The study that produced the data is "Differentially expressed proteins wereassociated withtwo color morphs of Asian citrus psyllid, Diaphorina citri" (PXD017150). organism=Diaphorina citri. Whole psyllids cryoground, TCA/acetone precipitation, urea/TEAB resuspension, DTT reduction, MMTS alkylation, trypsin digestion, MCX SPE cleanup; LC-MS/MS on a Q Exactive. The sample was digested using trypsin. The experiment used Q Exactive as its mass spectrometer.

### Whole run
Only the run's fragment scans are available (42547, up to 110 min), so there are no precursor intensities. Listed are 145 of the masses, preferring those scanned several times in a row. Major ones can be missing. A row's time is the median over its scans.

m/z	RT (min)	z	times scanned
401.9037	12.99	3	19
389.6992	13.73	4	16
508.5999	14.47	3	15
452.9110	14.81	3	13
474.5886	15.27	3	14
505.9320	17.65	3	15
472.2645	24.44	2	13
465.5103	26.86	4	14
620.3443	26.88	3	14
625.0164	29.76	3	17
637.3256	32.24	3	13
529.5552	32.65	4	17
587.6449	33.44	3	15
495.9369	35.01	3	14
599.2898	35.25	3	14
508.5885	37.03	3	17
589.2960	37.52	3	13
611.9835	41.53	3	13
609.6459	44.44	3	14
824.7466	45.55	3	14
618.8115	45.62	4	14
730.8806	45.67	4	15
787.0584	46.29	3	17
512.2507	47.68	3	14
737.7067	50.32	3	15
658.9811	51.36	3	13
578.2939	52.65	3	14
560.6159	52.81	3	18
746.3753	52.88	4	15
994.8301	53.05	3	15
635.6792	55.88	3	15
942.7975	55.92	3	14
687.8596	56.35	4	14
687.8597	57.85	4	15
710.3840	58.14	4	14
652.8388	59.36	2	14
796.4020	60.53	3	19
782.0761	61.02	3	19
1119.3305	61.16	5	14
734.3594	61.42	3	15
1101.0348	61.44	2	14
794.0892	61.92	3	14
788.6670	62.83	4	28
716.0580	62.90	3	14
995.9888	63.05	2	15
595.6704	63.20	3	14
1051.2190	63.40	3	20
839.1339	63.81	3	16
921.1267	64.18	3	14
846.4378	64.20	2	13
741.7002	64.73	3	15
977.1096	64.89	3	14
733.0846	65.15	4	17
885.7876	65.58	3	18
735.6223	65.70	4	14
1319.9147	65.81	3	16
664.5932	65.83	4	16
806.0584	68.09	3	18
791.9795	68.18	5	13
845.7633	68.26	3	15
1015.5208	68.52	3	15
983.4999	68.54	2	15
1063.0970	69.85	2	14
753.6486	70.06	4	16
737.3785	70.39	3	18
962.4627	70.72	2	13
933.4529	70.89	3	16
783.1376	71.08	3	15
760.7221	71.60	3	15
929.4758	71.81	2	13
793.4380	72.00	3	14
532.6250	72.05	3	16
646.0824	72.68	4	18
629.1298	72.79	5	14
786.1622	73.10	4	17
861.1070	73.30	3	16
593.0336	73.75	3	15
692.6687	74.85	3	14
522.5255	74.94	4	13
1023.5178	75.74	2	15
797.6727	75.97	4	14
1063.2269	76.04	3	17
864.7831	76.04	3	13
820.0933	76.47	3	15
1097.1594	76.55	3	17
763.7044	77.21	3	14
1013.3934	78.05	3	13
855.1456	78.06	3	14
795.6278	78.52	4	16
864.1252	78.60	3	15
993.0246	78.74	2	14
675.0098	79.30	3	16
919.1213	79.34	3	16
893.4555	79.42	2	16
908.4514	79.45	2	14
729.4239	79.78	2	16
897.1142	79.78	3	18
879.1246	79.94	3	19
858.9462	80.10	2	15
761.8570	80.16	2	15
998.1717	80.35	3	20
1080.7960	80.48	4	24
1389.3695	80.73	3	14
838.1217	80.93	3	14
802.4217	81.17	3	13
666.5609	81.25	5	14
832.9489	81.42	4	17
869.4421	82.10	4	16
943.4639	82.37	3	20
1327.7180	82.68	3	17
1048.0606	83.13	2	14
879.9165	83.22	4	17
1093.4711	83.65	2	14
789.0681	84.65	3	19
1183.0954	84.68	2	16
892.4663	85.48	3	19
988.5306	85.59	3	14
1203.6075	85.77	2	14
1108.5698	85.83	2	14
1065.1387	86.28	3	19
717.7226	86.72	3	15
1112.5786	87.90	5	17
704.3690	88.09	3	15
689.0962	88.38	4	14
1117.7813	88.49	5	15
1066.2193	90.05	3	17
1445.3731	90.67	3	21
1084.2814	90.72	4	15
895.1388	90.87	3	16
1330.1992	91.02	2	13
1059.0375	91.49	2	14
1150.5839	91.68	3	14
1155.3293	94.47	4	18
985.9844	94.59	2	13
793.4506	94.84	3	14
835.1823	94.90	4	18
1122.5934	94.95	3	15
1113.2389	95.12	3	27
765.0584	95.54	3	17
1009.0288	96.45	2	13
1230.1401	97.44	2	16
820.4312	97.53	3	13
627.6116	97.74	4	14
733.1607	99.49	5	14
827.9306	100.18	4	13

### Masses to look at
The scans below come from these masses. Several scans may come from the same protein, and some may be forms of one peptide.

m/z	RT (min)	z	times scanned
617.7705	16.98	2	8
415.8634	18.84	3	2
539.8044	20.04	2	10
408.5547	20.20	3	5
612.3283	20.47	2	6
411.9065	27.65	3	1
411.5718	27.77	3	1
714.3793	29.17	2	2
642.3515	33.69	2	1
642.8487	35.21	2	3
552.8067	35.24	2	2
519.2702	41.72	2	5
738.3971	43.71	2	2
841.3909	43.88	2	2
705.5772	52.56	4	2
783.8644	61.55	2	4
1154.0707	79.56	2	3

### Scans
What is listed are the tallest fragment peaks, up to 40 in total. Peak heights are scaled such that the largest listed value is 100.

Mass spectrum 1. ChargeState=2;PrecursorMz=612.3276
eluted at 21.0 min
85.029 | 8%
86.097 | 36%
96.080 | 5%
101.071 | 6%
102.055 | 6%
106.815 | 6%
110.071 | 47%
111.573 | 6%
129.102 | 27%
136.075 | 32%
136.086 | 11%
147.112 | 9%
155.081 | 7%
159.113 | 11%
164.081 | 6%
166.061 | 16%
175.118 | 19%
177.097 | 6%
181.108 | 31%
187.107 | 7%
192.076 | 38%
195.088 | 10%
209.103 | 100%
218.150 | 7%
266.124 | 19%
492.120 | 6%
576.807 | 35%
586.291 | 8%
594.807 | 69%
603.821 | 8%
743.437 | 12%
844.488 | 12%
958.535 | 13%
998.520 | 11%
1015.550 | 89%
Putative IDs:
- AHGNTEVLNIR	confident, 99%
Marked peaks: 209.103 b(2) | 1015.550 y(9) | 110.071 H immonium | 86.097 L/I immonium | 576.807 y(10)++ | 181.108 a(2) | 175.118 y(1) | 266.124 b(3) | 958.535 y(8) | 844.488 y(7) | 743.437 y(6) | 998.520 y(9)-NH3 | 195.088 internal HG | 102.055 E immonium

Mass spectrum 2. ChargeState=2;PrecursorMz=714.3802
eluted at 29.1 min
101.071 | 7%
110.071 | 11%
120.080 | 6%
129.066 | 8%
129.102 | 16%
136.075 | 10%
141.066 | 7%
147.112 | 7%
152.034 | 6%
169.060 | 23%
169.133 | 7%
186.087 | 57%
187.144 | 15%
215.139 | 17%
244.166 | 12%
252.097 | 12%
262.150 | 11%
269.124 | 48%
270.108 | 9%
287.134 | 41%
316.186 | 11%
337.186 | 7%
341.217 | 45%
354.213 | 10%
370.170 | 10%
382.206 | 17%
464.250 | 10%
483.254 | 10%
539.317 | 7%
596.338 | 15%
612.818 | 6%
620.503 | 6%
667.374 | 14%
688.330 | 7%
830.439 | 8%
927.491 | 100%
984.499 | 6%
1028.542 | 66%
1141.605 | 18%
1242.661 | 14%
Putative IDs:
- GQTITPYAGPTPPK	confident, 99%
Marked peaks: 927.491 y(9) | 1028.542 y(10) | 186.087 b(2) | 269.124 b(3)-H2O | 341.217 y(3) | 287.134 b(3) | 169.060 b(2)-NH3 | 215.139 internal TI | 382.206 b(4)-H2O | 129.102 y(1)-H2O | 187.144 internal TI-CO | 596.338 y(6) | 1242.661 y(12) | 667.374 y(7) | 244.166 y(2) | 316.186 internal TIT | 136.075 Y immonium | 483.254 b(5)-H2O | 464.250 y(9)++ | 270.108 b(3)-NH3 | 830.439 y(8) | 129.066 internal AG | 147.112 y(1) | 101.071 Q immonium | 539.317 y(5)

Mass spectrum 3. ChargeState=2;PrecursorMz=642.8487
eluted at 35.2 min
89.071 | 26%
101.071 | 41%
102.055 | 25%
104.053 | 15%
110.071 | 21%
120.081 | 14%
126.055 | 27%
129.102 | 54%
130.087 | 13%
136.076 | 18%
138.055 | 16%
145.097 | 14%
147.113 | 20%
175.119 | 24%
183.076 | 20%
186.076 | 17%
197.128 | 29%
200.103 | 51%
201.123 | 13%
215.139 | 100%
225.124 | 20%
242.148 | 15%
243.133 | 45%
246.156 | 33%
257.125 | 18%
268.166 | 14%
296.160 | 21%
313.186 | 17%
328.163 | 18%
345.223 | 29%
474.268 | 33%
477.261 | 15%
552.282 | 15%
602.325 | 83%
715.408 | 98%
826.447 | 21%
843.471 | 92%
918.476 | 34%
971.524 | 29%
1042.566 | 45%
Putative IDs:
- ELAQQIQEVAR	confident, 99%
Marked peaks: 215.139 a(2) | 715.408 y(6) | 843.471 y(7) | 602.325 y(5) | 200.103 internal AQ | 1042.566 y(9) | 243.133 b(2) | 101.071 Q immonium | 246.156 y(2) | 474.268 y(4) | 971.524 y(8) | 345.223 y(3) | 102.055 a(1) | 175.119 y(1) | 296.160 b(3)-H2O | 826.447 y(7)-NH3 | 225.124 b(2)-H2O | 257.125 internal QQ | 328.163 internal AQQ | 313.186 internal LAQ | 242.148 internal QI | 477.261 y(8)-H2O++ | 552.282 b(5)-H2O

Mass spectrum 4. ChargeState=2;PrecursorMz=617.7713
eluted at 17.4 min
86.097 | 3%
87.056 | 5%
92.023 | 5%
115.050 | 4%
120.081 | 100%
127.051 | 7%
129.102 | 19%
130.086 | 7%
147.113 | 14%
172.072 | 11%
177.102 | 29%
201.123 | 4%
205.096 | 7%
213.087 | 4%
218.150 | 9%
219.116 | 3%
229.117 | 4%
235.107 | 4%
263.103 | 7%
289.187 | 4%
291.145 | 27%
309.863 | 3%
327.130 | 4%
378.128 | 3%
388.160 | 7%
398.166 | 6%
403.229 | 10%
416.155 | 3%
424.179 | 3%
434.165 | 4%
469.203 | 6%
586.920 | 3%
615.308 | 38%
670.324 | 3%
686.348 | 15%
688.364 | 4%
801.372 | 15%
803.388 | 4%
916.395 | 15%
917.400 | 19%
Putative IDs:
- GGGFDDAPDNAAK	confident, 99%
Marked peaks: 120.081 F immonium | 615.308 y(6) | 177.102 internal GF-CO | 129.102 y(1)-H2O | 686.348 y(7) | 801.372 y(8) | 916.395 y(9) | 147.113 y(1) | 172.072 b(3) | 403.229 y(4) | 218.150 y(2) | 263.103 internal FD | 205.096 internal GF | 130.086 y(1)-NH3 | 469.203 internal PDNAA | 398.166 internal APDN | 87.056 a(2) | 115.050 b(2) | 327.130 internal PDN | 213.087 internal PD | 201.123 y(2)-NH3 | 235.107 internal FD-CO | 289.187 y(3) | 434.165 b(5) | 416.155 b(5)-H2O | 378.128 internal FDD

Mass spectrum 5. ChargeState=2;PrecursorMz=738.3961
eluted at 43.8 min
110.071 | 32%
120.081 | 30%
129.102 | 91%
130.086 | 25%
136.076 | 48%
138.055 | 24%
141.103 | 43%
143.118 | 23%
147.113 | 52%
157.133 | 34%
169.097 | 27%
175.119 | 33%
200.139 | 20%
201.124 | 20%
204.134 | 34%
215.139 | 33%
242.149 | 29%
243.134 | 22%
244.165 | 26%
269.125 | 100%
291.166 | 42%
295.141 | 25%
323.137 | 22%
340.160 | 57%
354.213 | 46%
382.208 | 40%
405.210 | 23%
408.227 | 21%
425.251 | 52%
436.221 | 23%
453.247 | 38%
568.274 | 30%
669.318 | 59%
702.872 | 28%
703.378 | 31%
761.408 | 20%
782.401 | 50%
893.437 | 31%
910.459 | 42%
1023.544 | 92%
Putative IDs:
- APGNILQITYNSGK	confident, 99%
Marked peaks: 269.125 internal PGN | 1023.544 y(9) | 129.102 y(1)-H2O | 669.318 y(6) | 340.160 b(4) | 425.251 a(5) | 147.113 y(1) | 782.401 y(7) | 136.076 Y immonium | 141.103 a(2) | 910.459 y(8) | 291.166 y(3) | 382.208 internal PGNI | 453.247 b(5) | 204.134 y(2) | 215.139 internal IT | 893.437 y(8)-NH3 | 703.378 y(13)++ isotope | 568.274 y(5) | 242.149 internal LQ | 702.872 y(13)++ | 169.097 b(2) | 130.086 y(1)-NH3 | 405.210 y(4) | 436.221 b(5)-NH3 | 323.137 b(4)-NH3

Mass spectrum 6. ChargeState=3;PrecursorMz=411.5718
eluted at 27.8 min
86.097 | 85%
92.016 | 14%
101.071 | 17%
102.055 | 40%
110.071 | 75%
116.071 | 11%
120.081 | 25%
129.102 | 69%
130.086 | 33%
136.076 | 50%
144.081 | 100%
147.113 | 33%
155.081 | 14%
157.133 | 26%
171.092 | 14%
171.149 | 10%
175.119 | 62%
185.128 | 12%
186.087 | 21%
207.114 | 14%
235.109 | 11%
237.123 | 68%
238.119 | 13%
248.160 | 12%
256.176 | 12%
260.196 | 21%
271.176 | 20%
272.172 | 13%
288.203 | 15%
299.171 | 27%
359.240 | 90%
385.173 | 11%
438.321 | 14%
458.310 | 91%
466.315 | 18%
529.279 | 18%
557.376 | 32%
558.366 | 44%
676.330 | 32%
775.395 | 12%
Putative IDs:
- KYGPTEVVAIR	confident, 99%
Marked peaks: 458.310 y(4) | 359.240 y(3) | 86.097 L/I immonium | 175.119 y(1) | 136.076 Y immonium | 102.055 E immonium | 557.376 y(5) | 676.330 b(6) | 271.176 y(2)-NH3 | 529.279 b(5)-H2O | 288.203 y(2) | 775.395 b(7) | 385.173 internal GPTE

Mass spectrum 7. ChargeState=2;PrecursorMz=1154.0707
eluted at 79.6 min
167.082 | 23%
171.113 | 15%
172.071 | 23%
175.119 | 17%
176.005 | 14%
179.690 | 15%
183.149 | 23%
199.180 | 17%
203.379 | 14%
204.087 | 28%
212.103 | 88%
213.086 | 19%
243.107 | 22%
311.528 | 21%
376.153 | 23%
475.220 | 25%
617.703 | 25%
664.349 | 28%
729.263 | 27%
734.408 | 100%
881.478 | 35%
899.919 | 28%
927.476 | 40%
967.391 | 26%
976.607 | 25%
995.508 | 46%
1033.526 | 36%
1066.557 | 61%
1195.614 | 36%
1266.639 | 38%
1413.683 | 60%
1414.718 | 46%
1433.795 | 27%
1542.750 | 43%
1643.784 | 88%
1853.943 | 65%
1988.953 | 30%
Putative IDs:
- GNAPNPITEFAEANFPDYVLK	confident, 99%
Marked peaks: 734.408 y(6) | 1643.784 y(14) | 212.103 internal PN | 1853.943 y(16) | 1066.557 y(9) | 1413.683 y(12) | 995.508 y(8) | 1542.750 y(13) | 927.476 y(16)++ | 1266.639 y(11) | 1195.614 y(10) | 881.478 y(7) | 664.349 b(7) | 475.220 internal PDYV | 172.071 b(2) | 376.153 internal PDY | 243.107 b(3) | 213.086 internal PD

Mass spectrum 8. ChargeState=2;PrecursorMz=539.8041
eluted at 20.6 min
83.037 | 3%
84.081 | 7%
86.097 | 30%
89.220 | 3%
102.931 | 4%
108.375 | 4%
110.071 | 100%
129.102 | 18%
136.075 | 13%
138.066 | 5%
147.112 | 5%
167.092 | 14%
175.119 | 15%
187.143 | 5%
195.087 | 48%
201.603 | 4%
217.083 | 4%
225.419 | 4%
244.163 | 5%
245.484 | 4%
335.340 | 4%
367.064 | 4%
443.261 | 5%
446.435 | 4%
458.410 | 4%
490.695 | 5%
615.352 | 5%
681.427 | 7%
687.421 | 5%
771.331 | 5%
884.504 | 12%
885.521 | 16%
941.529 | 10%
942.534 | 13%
Putative IDs:
- HGPTEVVAIR	fairly confident, 90%
Marked peaks: 110.071 H immonium | 195.087 b(2) | 86.097 L/I immonium | 175.119 y(1) | 167.092 a(2) | 884.504 y(8) | 941.529 y(9)

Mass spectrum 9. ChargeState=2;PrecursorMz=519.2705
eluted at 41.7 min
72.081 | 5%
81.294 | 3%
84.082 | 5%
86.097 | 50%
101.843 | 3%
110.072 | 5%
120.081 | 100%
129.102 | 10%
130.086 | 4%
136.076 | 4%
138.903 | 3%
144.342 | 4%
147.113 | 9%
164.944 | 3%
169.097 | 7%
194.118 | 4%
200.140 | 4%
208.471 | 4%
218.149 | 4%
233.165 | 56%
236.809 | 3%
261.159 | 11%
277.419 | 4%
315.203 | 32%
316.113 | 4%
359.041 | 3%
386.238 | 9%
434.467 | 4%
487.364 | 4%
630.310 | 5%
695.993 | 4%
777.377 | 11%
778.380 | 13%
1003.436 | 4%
Putative IDs:
- FLFDEAPAK	confident, 99%
Marked peaks: 120.081 F immonium | 233.165 a(2) | 86.097 L/I immonium | 315.203 y(3) | 261.159 b(2) | 777.377 y(7) | 129.102 y(1)-H2O | 386.238 y(4) | 147.113 y(1) | 169.097 internal AP | 630.310 y(6) | 84.082 K-NH3 immonium | 200.140 y(2)-H2O | 218.149 y(2) | 130.086 y(1)-NH3 | 316.113 internal DEA

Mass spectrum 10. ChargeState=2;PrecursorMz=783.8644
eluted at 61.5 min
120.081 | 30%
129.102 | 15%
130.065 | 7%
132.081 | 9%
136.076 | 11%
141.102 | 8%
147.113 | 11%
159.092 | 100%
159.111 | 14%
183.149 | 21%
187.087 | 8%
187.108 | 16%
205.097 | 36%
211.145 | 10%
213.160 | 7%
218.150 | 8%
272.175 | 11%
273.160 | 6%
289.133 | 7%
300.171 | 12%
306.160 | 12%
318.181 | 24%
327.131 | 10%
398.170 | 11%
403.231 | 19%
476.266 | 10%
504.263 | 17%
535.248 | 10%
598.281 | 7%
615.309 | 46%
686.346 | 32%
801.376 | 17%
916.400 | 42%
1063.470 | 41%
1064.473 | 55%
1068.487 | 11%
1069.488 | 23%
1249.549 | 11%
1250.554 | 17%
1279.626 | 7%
Putative IDs:
- FGLWFDDAPDNAAK	confident, 99%
Marked peaks: 159.092 W immonium | 615.309 y(6) | 916.400 y(9) | 1063.470 y(10) | 205.097 b(2) | 686.346 y(7) | 120.081 F immonium | 318.181 b(3) | 403.231 y(4) | 504.263 b(4) | 1250.554 y(11) isotope | 801.376 y(8) | 129.102 y(1)-H2O | 300.171 b(3)-H2O | 147.113 y(1) | 1249.549 y(11) | 398.170 internal APDN | 327.131 internal PDN | 476.266 a(4) | 218.150 y(2) | 187.087 b(2)-H2O | 598.281 y(6)-NH3

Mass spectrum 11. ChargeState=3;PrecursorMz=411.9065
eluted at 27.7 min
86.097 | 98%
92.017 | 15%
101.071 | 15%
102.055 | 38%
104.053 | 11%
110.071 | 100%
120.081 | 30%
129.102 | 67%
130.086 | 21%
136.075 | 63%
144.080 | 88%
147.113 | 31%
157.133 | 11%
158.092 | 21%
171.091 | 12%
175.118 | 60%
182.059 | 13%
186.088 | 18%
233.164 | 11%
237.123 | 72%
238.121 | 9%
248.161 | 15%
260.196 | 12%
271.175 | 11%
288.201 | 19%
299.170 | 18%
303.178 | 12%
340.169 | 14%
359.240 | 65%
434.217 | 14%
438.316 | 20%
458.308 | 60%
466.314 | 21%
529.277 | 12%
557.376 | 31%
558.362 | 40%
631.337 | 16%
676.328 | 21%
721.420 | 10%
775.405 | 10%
Putative IDs:
- KYGPTEVVAIR selected as M+1	confident, 99%
Marked peaks: 86.097 L/I immonium | 359.240 y(3) | 136.075 Y immonium | 175.118 y(1) | 458.308 y(4) | 102.055 E immonium | 557.376 y(5) | 676.328 b(6) | 158.092 y(1)-NH3 | 288.201 y(2) | 529.277 b(5)-H2O | 271.175 y(2)-NH3 | 775.405 b(7)

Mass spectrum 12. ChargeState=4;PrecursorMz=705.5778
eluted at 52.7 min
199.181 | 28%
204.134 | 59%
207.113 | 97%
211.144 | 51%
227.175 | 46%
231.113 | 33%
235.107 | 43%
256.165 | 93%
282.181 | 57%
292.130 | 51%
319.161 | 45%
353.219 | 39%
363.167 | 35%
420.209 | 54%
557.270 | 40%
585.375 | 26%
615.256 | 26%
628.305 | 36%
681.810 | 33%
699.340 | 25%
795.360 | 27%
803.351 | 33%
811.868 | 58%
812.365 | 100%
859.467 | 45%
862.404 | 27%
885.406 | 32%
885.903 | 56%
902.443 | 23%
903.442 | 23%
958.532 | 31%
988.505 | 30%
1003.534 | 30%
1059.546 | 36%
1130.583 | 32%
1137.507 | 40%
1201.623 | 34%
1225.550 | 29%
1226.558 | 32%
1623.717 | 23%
Putative IDs:
- ALAYQFNNQFPYHSFEYAAHTN[Deamidated]GK	confident, 98%
Marked peaks: 812.365 y(14)++ isotope | 256.165 b(3) | 204.134 y(2) | 811.868 y(14)++ | 885.903 y(15)++ isotope | 420.209 y(4) | 319.161 y(3) | 557.270 y(5) | 628.305 y(6) | 363.167 internal AYQ | 803.351 y(14)-NH3++ | 681.810 y(12)++ | 885.406 y(15)++ | 1226.558 y(11) isotope | 1225.550 y(11) | 862.404 y(8) | 699.340 y(7)

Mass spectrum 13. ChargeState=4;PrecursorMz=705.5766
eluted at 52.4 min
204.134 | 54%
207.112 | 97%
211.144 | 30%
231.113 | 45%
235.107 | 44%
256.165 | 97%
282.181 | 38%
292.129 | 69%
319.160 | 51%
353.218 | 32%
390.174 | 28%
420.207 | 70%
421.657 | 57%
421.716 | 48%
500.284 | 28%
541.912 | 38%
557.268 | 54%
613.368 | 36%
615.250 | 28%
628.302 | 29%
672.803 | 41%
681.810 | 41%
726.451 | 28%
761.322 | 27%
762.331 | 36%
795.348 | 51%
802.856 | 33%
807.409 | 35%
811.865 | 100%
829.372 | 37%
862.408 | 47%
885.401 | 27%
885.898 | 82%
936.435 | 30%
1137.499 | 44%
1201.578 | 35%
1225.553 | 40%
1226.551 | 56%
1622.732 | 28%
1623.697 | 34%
The same precursor as scan 12 and at about the same time. The peaks in common include that scan's y(4), y(5), y(6), y(8), y(11), y(12)++, y(14)++ and y(15)++.
Putative IDs:
- ALAYQFNNQFPYHSFEYAAHTN[Deamidated]GK	fairly confident, 90%
Marked peaks: 811.865 y(14)++ | 256.165 b(3) | 420.207 y(4) | 1226.551 y(11) isotope | 204.134 y(2) | 557.268 y(5) | 319.160 y(3) | 862.408 y(8) | 681.810 y(12)++ | 672.803 y(12)-H2O++ | 1225.553 y(11) | 802.856 y(14)-H2O++ | 628.302 y(6) | 390.174 internal QFN | 1622.732 y(14) | 885.401 y(15)++ | 761.322 internal PYHSFE

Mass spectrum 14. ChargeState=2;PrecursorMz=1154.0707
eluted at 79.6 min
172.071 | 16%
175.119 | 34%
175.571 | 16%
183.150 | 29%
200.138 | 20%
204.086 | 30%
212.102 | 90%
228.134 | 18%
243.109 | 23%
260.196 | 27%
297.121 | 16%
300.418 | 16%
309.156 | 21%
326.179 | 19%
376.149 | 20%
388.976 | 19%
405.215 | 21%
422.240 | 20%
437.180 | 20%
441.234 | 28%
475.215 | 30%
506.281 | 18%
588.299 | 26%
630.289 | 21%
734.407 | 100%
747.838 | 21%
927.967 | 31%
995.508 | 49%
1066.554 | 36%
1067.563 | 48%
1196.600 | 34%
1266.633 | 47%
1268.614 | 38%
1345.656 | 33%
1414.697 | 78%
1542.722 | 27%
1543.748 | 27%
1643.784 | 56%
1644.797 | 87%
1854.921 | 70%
Same precursor as scan 7 and at about the same time. Shared peaks include that scan's b(2), b(3), y(6), y(8), y(9), y(11) and y(14).
Putative IDs:
- GNAPNPITEFAEANFPDYVLK	fairly confident, 90%
Marked peaks: 734.407 y(6) | 1644.797 y(14) isotope | 1643.784 y(14) | 995.508 y(8) | 1067.563 y(9) isotope | 1266.633 y(11) | 1066.554 y(9) | 475.215 internal PDYV | 441.234 internal PITE | 260.196 y(2) | 588.299 internal PITEF | 243.109 b(3) | 309.156 internal PNP | 376.149 internal PDY | 422.240 internal PNPI | 437.180 b(5)-NH3 | 172.071 b(2)

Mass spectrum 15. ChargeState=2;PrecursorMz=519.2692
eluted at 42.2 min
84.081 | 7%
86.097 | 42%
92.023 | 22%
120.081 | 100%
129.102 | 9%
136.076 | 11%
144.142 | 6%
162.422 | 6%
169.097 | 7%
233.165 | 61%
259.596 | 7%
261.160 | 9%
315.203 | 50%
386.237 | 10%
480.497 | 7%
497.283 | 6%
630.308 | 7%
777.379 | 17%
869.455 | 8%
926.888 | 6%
Same precursor as scan 9 and at about the same time. The peaks in common include scan 9's b(2), y(3), y(4), y(6) and y(7).
Putative IDs:
- FLFDEAPAK	confident, 99%
Marked peaks: 120.081 F immonium | 233.165 a(2) | 315.203 y(3) | 86.097 L/I immonium | 777.379 y(7) | 386.237 y(4) | 261.160 b(2) | 129.102 y(1)-H2O | 630.308 y(6) | 84.081 K-NH3 immonium | 169.097 internal AP

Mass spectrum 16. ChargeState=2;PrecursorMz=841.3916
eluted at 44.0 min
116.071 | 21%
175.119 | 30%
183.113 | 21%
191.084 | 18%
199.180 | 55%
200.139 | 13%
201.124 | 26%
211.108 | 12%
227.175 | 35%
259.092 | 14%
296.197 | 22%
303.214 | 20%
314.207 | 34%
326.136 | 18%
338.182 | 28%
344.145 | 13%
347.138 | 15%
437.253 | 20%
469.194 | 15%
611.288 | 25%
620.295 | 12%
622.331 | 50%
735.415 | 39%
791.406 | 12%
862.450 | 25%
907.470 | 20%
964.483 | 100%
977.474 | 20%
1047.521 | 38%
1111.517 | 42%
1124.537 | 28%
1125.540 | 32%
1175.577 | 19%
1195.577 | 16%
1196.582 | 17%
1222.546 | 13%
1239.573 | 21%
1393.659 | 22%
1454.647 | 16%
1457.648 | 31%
Putative IDs: none found

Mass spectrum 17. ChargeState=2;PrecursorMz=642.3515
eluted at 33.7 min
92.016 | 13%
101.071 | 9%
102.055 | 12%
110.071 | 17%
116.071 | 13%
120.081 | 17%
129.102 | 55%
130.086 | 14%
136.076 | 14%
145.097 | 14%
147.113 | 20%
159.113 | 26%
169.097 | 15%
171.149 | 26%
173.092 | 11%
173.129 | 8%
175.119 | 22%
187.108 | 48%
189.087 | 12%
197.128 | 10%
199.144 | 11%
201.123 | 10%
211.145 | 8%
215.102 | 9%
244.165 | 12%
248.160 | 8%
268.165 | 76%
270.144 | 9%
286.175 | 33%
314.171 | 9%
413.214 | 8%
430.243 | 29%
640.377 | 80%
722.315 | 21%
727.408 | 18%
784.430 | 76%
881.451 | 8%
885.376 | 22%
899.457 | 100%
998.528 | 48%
Putative IDs:
- VSVVDGSPLPSAR	confident, 99%
Marked peaks: 899.457 y(9) | 640.377 y(6) | 784.430 y(8) | 268.165 b(3)-H2O | 998.528 y(10) | 187.108 b(2) | 286.175 b(3) | 430.243 y(4) | 159.113 a(2) | 171.149 internal VV-CO | 175.119 y(1) | 727.408 y(7) | 169.097 b(2)-H2O | 199.144 internal VV | 314.171 internal VVD | 215.102 internal VD | 211.145 internal PL | 413.214 y(4)-NH3 | 881.451 y(9)-H2O

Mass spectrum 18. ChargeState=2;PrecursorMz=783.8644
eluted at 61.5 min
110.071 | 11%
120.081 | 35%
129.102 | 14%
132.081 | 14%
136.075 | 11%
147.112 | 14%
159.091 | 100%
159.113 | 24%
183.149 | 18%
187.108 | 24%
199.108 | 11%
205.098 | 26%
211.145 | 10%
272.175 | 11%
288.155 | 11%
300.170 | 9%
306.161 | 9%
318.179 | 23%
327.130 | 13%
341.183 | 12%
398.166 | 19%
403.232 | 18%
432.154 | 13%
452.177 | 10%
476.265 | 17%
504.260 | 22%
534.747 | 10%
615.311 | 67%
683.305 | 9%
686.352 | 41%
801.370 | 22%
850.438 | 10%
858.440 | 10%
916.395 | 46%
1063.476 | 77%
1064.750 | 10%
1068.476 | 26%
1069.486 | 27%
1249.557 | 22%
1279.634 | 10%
Same precursor as scan 10 and at about the same time. Recurring here: that scan's y(1), y(4), y(6), y(7), y(8), y(9), y(10) and y(11).
Putative IDs:
- FGLWFDDAPDNAAK	confident, 99%
Marked peaks: 159.091 W immonium | 1063.476 y(10) | 615.311 y(6) | 916.395 y(9) | 686.352 y(7) | 120.081 F immonium | 205.098 b(2) | 318.179 b(3) | 801.370 y(8) | 1249.557 y(11) | 504.260 b(4) | 398.166 internal APDN | 403.232 y(4) | 476.265 a(4) | 129.102 y(1)-H2O | 147.112 y(1) | 327.130 internal PDN | 300.170 b(3)-H2O

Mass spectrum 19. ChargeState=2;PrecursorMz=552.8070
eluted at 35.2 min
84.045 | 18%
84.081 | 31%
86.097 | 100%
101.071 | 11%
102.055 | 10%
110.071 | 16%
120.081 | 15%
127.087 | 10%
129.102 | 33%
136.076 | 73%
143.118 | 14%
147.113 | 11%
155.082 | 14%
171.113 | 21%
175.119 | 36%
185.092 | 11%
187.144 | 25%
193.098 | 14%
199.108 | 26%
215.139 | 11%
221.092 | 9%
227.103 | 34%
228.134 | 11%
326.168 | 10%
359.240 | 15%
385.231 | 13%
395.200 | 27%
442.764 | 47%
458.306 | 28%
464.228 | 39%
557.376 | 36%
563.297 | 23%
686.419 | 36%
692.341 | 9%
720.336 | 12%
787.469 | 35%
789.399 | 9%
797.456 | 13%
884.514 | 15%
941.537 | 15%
Relative to scan 6, the neutral mass is about 128.09 Da lighter. The peaks in common include that scan's y(1), y(3), y(4) and y(5).
Putative IDs:
- YGPTEVVAIR	confident, 99%
Marked peaks: 86.097 L/I immonium | 136.076 Y immonium | 442.764 y(8)++ | 175.119 y(1) | 686.419 y(6) | 557.376 y(5) | 787.469 y(7) | 458.306 y(4) | 199.108 internal PT | 171.113 internal VA | 84.045 E-H2O immonium | 884.514 y(8) | 941.537 y(9) | 359.240 y(3) | 143.118 internal VA-CO | 193.098 a(2) | 155.082 internal GP | 385.231 y(7)-H2O++ | 102.055 E immonium | 127.087 internal GP-CO | 221.092 b(2)

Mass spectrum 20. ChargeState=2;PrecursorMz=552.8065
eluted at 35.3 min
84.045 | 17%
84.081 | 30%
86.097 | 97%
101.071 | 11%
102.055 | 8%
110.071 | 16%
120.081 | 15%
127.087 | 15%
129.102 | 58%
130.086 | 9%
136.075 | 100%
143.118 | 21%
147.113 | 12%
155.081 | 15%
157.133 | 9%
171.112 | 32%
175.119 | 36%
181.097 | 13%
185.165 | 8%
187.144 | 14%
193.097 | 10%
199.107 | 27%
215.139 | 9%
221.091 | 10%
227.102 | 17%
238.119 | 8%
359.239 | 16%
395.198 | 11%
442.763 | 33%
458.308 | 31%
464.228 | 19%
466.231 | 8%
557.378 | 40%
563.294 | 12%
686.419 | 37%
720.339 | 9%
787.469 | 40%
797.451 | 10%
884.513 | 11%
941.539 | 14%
Same precursor as scan 19 and at about the same time. The peaks in common include that scan's y(3), y(4), y(5), y(6), y(7), y(8), y(8)++ and y(9).
Putative IDs:
- YGPTEVVAIR	confident, 99%
Marked peaks: 136.075 Y immonium | 86.097 L/I immonium | 787.469 y(7) | 557.378 y(5) | 686.419 y(6) | 175.119 y(1) | 442.763 y(8)++ | 171.112 internal VA | 458.308 y(4) | 199.107 internal PT | 143.118 internal VA-CO | 84.045 E-H2O immonium | 359.239 y(3) | 127.087 internal GP-CO | 155.081 internal GP | 941.539 y(9) | 181.097 internal PT-H2O | 884.513 y(8) | 221.091 b(2) | 193.097 a(2) | 102.055 E immonium

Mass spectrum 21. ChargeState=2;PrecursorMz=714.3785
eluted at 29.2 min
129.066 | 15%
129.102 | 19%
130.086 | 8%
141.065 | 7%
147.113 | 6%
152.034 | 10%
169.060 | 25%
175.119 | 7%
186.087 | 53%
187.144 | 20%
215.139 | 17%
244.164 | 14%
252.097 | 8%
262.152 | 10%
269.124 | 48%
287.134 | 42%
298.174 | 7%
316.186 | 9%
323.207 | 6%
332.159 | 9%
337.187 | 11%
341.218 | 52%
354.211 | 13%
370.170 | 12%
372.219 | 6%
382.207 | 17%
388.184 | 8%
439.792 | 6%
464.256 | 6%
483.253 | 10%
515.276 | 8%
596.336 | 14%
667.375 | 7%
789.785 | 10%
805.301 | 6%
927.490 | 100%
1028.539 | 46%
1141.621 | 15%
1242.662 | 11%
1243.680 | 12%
Same precursor as scan 2 and at about the same time. Shared peaks include that scan's y(1), y(2), y(3), y(6), y(7), y(9), y(10) and y(12).
Putative IDs:
- GQTITPYAGPTPPK	confident, 99%
Marked peaks: 927.490 y(9) | 186.087 b(2) | 341.218 y(3) | 269.124 b(3)-H2O | 1028.539 y(10) | 287.134 b(3) | 169.060 b(2)-NH3 | 187.144 internal TI-CO | 129.102 y(1)-H2O | 382.207 b(4)-H2O | 215.139 internal TI | 1141.621 y(11) | 129.066 internal AG | 596.336 y(6) | 244.164 y(2) | 1242.662 y(12) | 483.253 b(5)-H2O | 316.186 internal TIT | 332.159 internal PYA | 130.086 y(1)-NH3 | 667.375 y(7) | 298.174 internal TIT-H2O | 323.207 y(3)-H2O | 147.113 y(1)

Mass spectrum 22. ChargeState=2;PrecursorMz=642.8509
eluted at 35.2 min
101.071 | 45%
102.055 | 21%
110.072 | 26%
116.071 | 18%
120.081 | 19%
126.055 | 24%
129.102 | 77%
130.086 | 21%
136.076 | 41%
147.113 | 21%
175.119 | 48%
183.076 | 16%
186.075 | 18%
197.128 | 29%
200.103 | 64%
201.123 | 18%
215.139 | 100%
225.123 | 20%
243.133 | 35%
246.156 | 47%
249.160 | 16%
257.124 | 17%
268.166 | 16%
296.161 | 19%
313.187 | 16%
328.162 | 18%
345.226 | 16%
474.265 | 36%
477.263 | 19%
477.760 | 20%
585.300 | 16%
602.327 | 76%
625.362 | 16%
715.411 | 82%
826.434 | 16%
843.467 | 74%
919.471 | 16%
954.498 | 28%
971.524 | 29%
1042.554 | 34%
Same precursor as scan 3 and at about the same time. Recurring here: scan 3's y(2), y(3), y(4), y(5), y(6), y(7), y(8) and y(9).
Putative IDs:
- ELAQQIQEVAR	confident, 99%
Marked peaks: 215.139 a(2) | 715.411 y(6) | 602.327 y(5) | 843.467 y(7) | 200.103 internal AQ | 175.119 y(1) | 246.156 y(2) | 101.071 Q immonium | 474.265 y(4) | 243.133 b(2) | 1042.554 y(9) | 971.524 y(8) | 954.498 y(8)-NH3 | 102.055 a(1) | 477.760 y(8)-NH3++ | 225.123 b(2)-H2O | 296.161 b(3)-H2O | 477.263 y(8)-H2O++ | 328.162 internal AQQ | 257.124 internal QQ | 826.434 y(7)-NH3 | 585.300 y(5)-NH3 | 313.187 internal LAQ | 345.226 y(3)

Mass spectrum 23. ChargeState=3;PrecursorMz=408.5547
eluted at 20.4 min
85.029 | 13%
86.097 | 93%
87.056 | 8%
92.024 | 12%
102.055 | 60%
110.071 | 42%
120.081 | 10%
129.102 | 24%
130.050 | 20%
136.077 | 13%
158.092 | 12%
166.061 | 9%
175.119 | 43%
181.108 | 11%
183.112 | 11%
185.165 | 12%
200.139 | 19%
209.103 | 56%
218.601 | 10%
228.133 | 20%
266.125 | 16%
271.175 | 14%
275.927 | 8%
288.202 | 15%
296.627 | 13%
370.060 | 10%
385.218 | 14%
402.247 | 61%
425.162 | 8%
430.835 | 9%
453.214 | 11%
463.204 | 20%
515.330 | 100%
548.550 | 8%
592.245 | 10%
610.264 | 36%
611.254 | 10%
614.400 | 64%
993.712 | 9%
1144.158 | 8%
Same neutral mass as scan 1, in a different charge state. Shared peaks include that scan's b(2), b(3) and y(1).
Putative IDs:
- AHGNTEVLNIR	confident, 99%
Marked peaks: 515.330 y(4) | 86.097 L/I immonium | 614.400 y(5) | 402.247 y(3) | 102.055 E immonium | 209.103 b(2) | 175.119 y(1) | 110.071 H immonium | 610.264 b(6) | 463.204 b(5)-H2O | 228.133 internal LN | 200.139 internal LN-CO | 266.125 b(3) | 288.202 y(2) | 271.175 y(2)-NH3 | 385.218 y(3)-NH3 | 296.627 b(6)-H2O++ | 158.092 y(1)-NH3 | 181.108 a(2) | 592.245 b(6)-H2O | 87.056 N immonium

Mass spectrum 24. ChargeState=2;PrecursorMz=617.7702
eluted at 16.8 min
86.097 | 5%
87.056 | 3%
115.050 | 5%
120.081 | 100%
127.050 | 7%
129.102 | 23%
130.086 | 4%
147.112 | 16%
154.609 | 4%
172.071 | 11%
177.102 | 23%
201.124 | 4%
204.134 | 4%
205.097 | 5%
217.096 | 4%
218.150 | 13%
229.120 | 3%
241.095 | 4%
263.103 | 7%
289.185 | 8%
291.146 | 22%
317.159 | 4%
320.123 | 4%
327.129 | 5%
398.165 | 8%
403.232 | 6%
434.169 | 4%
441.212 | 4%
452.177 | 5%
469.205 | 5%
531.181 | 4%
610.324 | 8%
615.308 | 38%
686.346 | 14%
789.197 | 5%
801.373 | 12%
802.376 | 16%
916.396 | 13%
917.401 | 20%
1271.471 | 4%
The same precursor as scan 4. Shared peaks include scan 4's y(1), y(2), y(3), y(4), y(6), y(7), y(8) and y(9).
Putative IDs:
- GGGFDDAPDNAAK	confident, 99%
Marked peaks: 120.081 F immonium | 615.308 y(6) | 129.102 y(1)-H2O | 177.102 internal GF-CO | 147.112 y(1) | 686.346 y(7) | 916.396 y(9) | 218.150 y(2) | 801.373 y(8) | 172.071 b(3) | 289.185 y(3) | 398.165 internal APDN | 263.103 internal FD | 403.232 y(4) | 205.097 internal GF | 115.050 b(2) | 469.205 internal PDNAA | 327.129 internal PDN | 531.181 b(6)-H2O | 201.124 y(2)-NH3 | 434.169 b(5) | 130.086 y(1)-NH3 | 320.123 internal GFD | 87.056 a(2)

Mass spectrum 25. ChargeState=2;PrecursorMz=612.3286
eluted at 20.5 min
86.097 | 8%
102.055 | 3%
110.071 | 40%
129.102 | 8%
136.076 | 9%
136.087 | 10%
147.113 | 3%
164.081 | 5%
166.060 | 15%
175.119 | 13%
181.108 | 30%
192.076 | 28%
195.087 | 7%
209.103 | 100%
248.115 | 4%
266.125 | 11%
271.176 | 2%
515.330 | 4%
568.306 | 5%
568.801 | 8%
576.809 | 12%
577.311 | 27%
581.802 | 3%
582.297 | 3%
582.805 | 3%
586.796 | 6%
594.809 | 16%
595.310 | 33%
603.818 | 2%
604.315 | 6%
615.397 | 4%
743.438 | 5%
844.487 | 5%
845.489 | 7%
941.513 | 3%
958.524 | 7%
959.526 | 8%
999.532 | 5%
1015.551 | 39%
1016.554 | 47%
Same neutral mass as scan 23, in a different charge state and at about the same time. The peaks in common include that scan's b(2), b(3), y(1) and y(4).
Putative IDs:
- AHGNTEVLNIR	confident, 99%
Marked peaks: 209.103 b(2) | 1016.554 y(9) isotope | 110.071 H immonium | 1015.551 y(9) | 181.108 a(2) | 175.119 y(1) | 576.809 y(10)++ | 266.125 b(3) | 959.526 y(8) isotope | 86.097 L/I immonium | 195.087 internal HG | 958.524 y(8) | 743.438 y(6) | 844.487 y(7) | 248.115 b(3)-H2O | 515.330 y(4) | 102.055 E immonium | 271.176 y(2)-NH3 | 603.818 prec-NH3++

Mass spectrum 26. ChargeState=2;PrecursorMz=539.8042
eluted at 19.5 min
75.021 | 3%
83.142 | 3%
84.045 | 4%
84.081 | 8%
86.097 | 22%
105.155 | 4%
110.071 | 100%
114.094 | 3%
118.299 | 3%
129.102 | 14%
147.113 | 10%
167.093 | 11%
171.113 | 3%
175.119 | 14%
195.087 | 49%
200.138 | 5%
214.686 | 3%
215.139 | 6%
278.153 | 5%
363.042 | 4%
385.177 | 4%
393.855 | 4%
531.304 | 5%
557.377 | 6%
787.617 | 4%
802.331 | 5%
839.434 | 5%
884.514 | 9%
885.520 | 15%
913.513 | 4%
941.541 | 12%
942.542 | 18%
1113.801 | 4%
Same precursor as scan 8. Recurring here: that scan's b(2), y(1), y(8) and y(9).
Putative IDs:
- HGPTEVVAIR	fairly confident, 90%
Marked peaks: 110.071 H immonium | 195.087 b(2) | 86.097 L/I immonium | 175.119 y(1) | 941.541 y(9) | 167.093 a(2) | 884.514 y(8) | 557.377 y(5) | 84.045 E-H2O immonium | 171.113 internal VA

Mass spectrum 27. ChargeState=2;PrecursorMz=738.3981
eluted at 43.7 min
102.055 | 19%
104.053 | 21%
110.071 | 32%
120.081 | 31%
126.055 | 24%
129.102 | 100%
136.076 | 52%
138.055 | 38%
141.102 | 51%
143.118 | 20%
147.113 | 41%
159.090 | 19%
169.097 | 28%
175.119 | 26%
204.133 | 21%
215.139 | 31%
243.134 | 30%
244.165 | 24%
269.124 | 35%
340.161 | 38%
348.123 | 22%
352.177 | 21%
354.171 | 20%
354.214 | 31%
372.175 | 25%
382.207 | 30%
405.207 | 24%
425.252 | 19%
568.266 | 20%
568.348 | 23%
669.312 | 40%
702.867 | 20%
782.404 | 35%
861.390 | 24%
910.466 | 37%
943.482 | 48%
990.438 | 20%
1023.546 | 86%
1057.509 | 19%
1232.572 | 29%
The same precursor as scan 5 and at about the same time. Shared peaks include scan 5's y(2), y(4), y(5), y(6), y(7), y(8), y(9) and y(13)++.
Putative IDs:
- APGNILQITYNSGK	confident, 99%
Marked peaks: 129.102 y(1)-H2O | 1023.546 y(9) | 136.076 Y immonium | 141.102 a(2) | 147.113 y(1) | 669.312 y(6) | 340.161 b(4) | 910.466 y(8) | 269.124 internal PGN | 782.404 y(7) | 382.207 internal PGNI | 169.097 b(2) | 405.207 y(4) | 204.133 y(2) | 702.867 y(13)++ | 568.266 y(5)

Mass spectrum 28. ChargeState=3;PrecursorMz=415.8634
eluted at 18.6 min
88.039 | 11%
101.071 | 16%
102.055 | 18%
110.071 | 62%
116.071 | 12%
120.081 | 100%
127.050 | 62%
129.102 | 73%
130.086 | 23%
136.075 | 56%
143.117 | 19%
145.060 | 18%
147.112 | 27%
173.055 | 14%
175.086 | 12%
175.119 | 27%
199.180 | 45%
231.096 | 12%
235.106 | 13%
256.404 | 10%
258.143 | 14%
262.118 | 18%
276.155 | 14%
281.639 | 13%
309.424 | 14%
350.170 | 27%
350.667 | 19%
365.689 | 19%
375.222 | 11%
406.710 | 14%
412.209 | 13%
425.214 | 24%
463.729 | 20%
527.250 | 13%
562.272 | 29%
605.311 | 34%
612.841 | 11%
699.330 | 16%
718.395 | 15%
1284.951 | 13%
Putative IDs:
- GDFNIHHYSR	confident, 99%
Marked peaks: 120.081 F immonium | 110.071 H immonium | 136.075 Y immonium | 562.272 y(4) | 175.119 y(1) | 350.170 y(5)++ | 425.214 y(3) | 463.729 y(7)++ | 145.060 a(2) | 262.118 internal FN | 699.330 y(5) | 173.055 b(2) | 406.710 y(6)++ | 281.639 y(4)++ | 88.039 D immonium

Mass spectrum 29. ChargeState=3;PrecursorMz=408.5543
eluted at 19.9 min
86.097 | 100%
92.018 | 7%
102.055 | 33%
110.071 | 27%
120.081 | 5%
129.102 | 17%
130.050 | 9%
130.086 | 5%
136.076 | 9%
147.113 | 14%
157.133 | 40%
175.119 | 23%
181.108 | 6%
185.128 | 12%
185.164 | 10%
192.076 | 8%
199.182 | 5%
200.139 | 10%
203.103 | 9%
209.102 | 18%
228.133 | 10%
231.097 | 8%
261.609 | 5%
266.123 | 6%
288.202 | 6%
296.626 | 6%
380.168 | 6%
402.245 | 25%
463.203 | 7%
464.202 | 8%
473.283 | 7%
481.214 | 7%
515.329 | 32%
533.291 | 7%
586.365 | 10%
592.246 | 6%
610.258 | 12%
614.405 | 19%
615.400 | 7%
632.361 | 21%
The same neutral mass as scan 1, at another charge. The peaks in common include scan 1's b(2), b(3) and y(1).
Putative IDs:
- AHGNTEVLNIR	confident, 99%
Marked peaks: 86.097 L/I immonium | 102.055 E immonium | 515.329 y(4) | 110.071 H immonium | 402.245 y(3) | 175.119 y(1) | 614.405 y(5) | 209.102 b(2) | 610.258 b(6) | 228.133 internal LN | 200.139 internal LN-CO | 203.103 internal TE-CO | 231.097 internal TE | 463.203 b(5)-H2O | 481.214 b(5) | 592.246 b(6)-H2O | 296.626 b(6)-H2O++ | 266.123 b(3) | 288.202 y(2) | 380.168 b(4) | 181.108 a(2)

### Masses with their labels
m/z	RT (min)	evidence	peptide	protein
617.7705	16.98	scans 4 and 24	GGGFDDAPDNAAK	Uncharacterized protein LOC103518490 (A0A3Q0JG74)
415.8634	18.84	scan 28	GDFNIHHYSR	Uncharacterized protein LOC103518490 (A0A3Q0JG74)
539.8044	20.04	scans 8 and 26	HGPTEVVAIR	Uncharacterized protein LOC103518490 (A0A3Q0JG74)
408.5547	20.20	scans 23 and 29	AHGNTEVLNIR	Uncharacterized protein LOC103518490 (A0A3Q0JG74)
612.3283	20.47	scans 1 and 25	AHGNTEVLNIR	Uncharacterized protein LOC103518490 (A0A3Q0JG74)
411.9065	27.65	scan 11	KYGPTEVVAIR selected as M+1	Uncharacterized protein LOC103518490 (A0A3Q0JG74)
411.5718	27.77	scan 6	KYGPTEVVAIR	Uncharacterized protein LOC103518490 (A0A3Q0JG74)
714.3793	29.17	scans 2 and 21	GQTITPYAGPTPPK	Uncharacterized protein LOC103506676 (A0A1S3CWL5)
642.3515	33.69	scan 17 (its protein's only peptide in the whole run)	VSVVDGSPLPSAR	Chorion peroxidase-like (A0A3Q0J0D6) (rests on one peptide)
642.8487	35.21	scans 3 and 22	ELAQQIQEVAR	RNA helicase (A0A3Q0IZ94)
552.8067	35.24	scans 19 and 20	YGPTEVVAIR	Uncharacterized protein LOC103518490 (A0A3Q0JG74)
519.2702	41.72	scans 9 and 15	FLFDEAPAK	Uncharacterized protein LOC103518490 (A0A3Q0JG74)
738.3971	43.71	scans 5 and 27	APGNILQITYNSGK	Uncharacterized protein LOC103506676 (A0A1S3CWL5)
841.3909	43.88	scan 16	unknown	-
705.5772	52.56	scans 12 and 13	ALAYQFNNQFPYHSFEYAAHTN[Deamidated]GK	Uncharacterized protein LOC103518490 (A0A3Q0JG74)
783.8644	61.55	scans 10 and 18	FGLWFDDAPDNAAK	Uncharacterized protein LOC103518490 (A0A3Q0JG74)
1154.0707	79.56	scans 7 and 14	GNAPNPITEFAEANFPDYVLK	RNA helicase (A0A3Q0IZ94)

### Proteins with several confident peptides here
- Scans 1, 4, 6, 8, 9, 10, 11, 12, 13, 15, 18, 19, 20, 23, 24, 25, 26, 28 and 29: 9 peptides of Uncharacterized protein LOC103518490 (LOC103518490, A0A3Q0JG74). These scans cover residues 473-486, 495-505, 574-582, 594-604, 672-684, 694-703, 787-810 and 861-870 of its 874 residues.
- Scans 2, 5, 21 and 27: 2 peptides of Uncharacterized protein LOC103506676 (LOC103506676, A0A1S3CWL5). These scans cover residues 363-376 and 442-455 of its 509 residues.
- Scans 3, 7, 14 and 22: 2 peptides of RNA helicase (LOC103510041, A0A3Q0IZ94). These scans cover residues 193-213 and 284-294 of its 556 residues.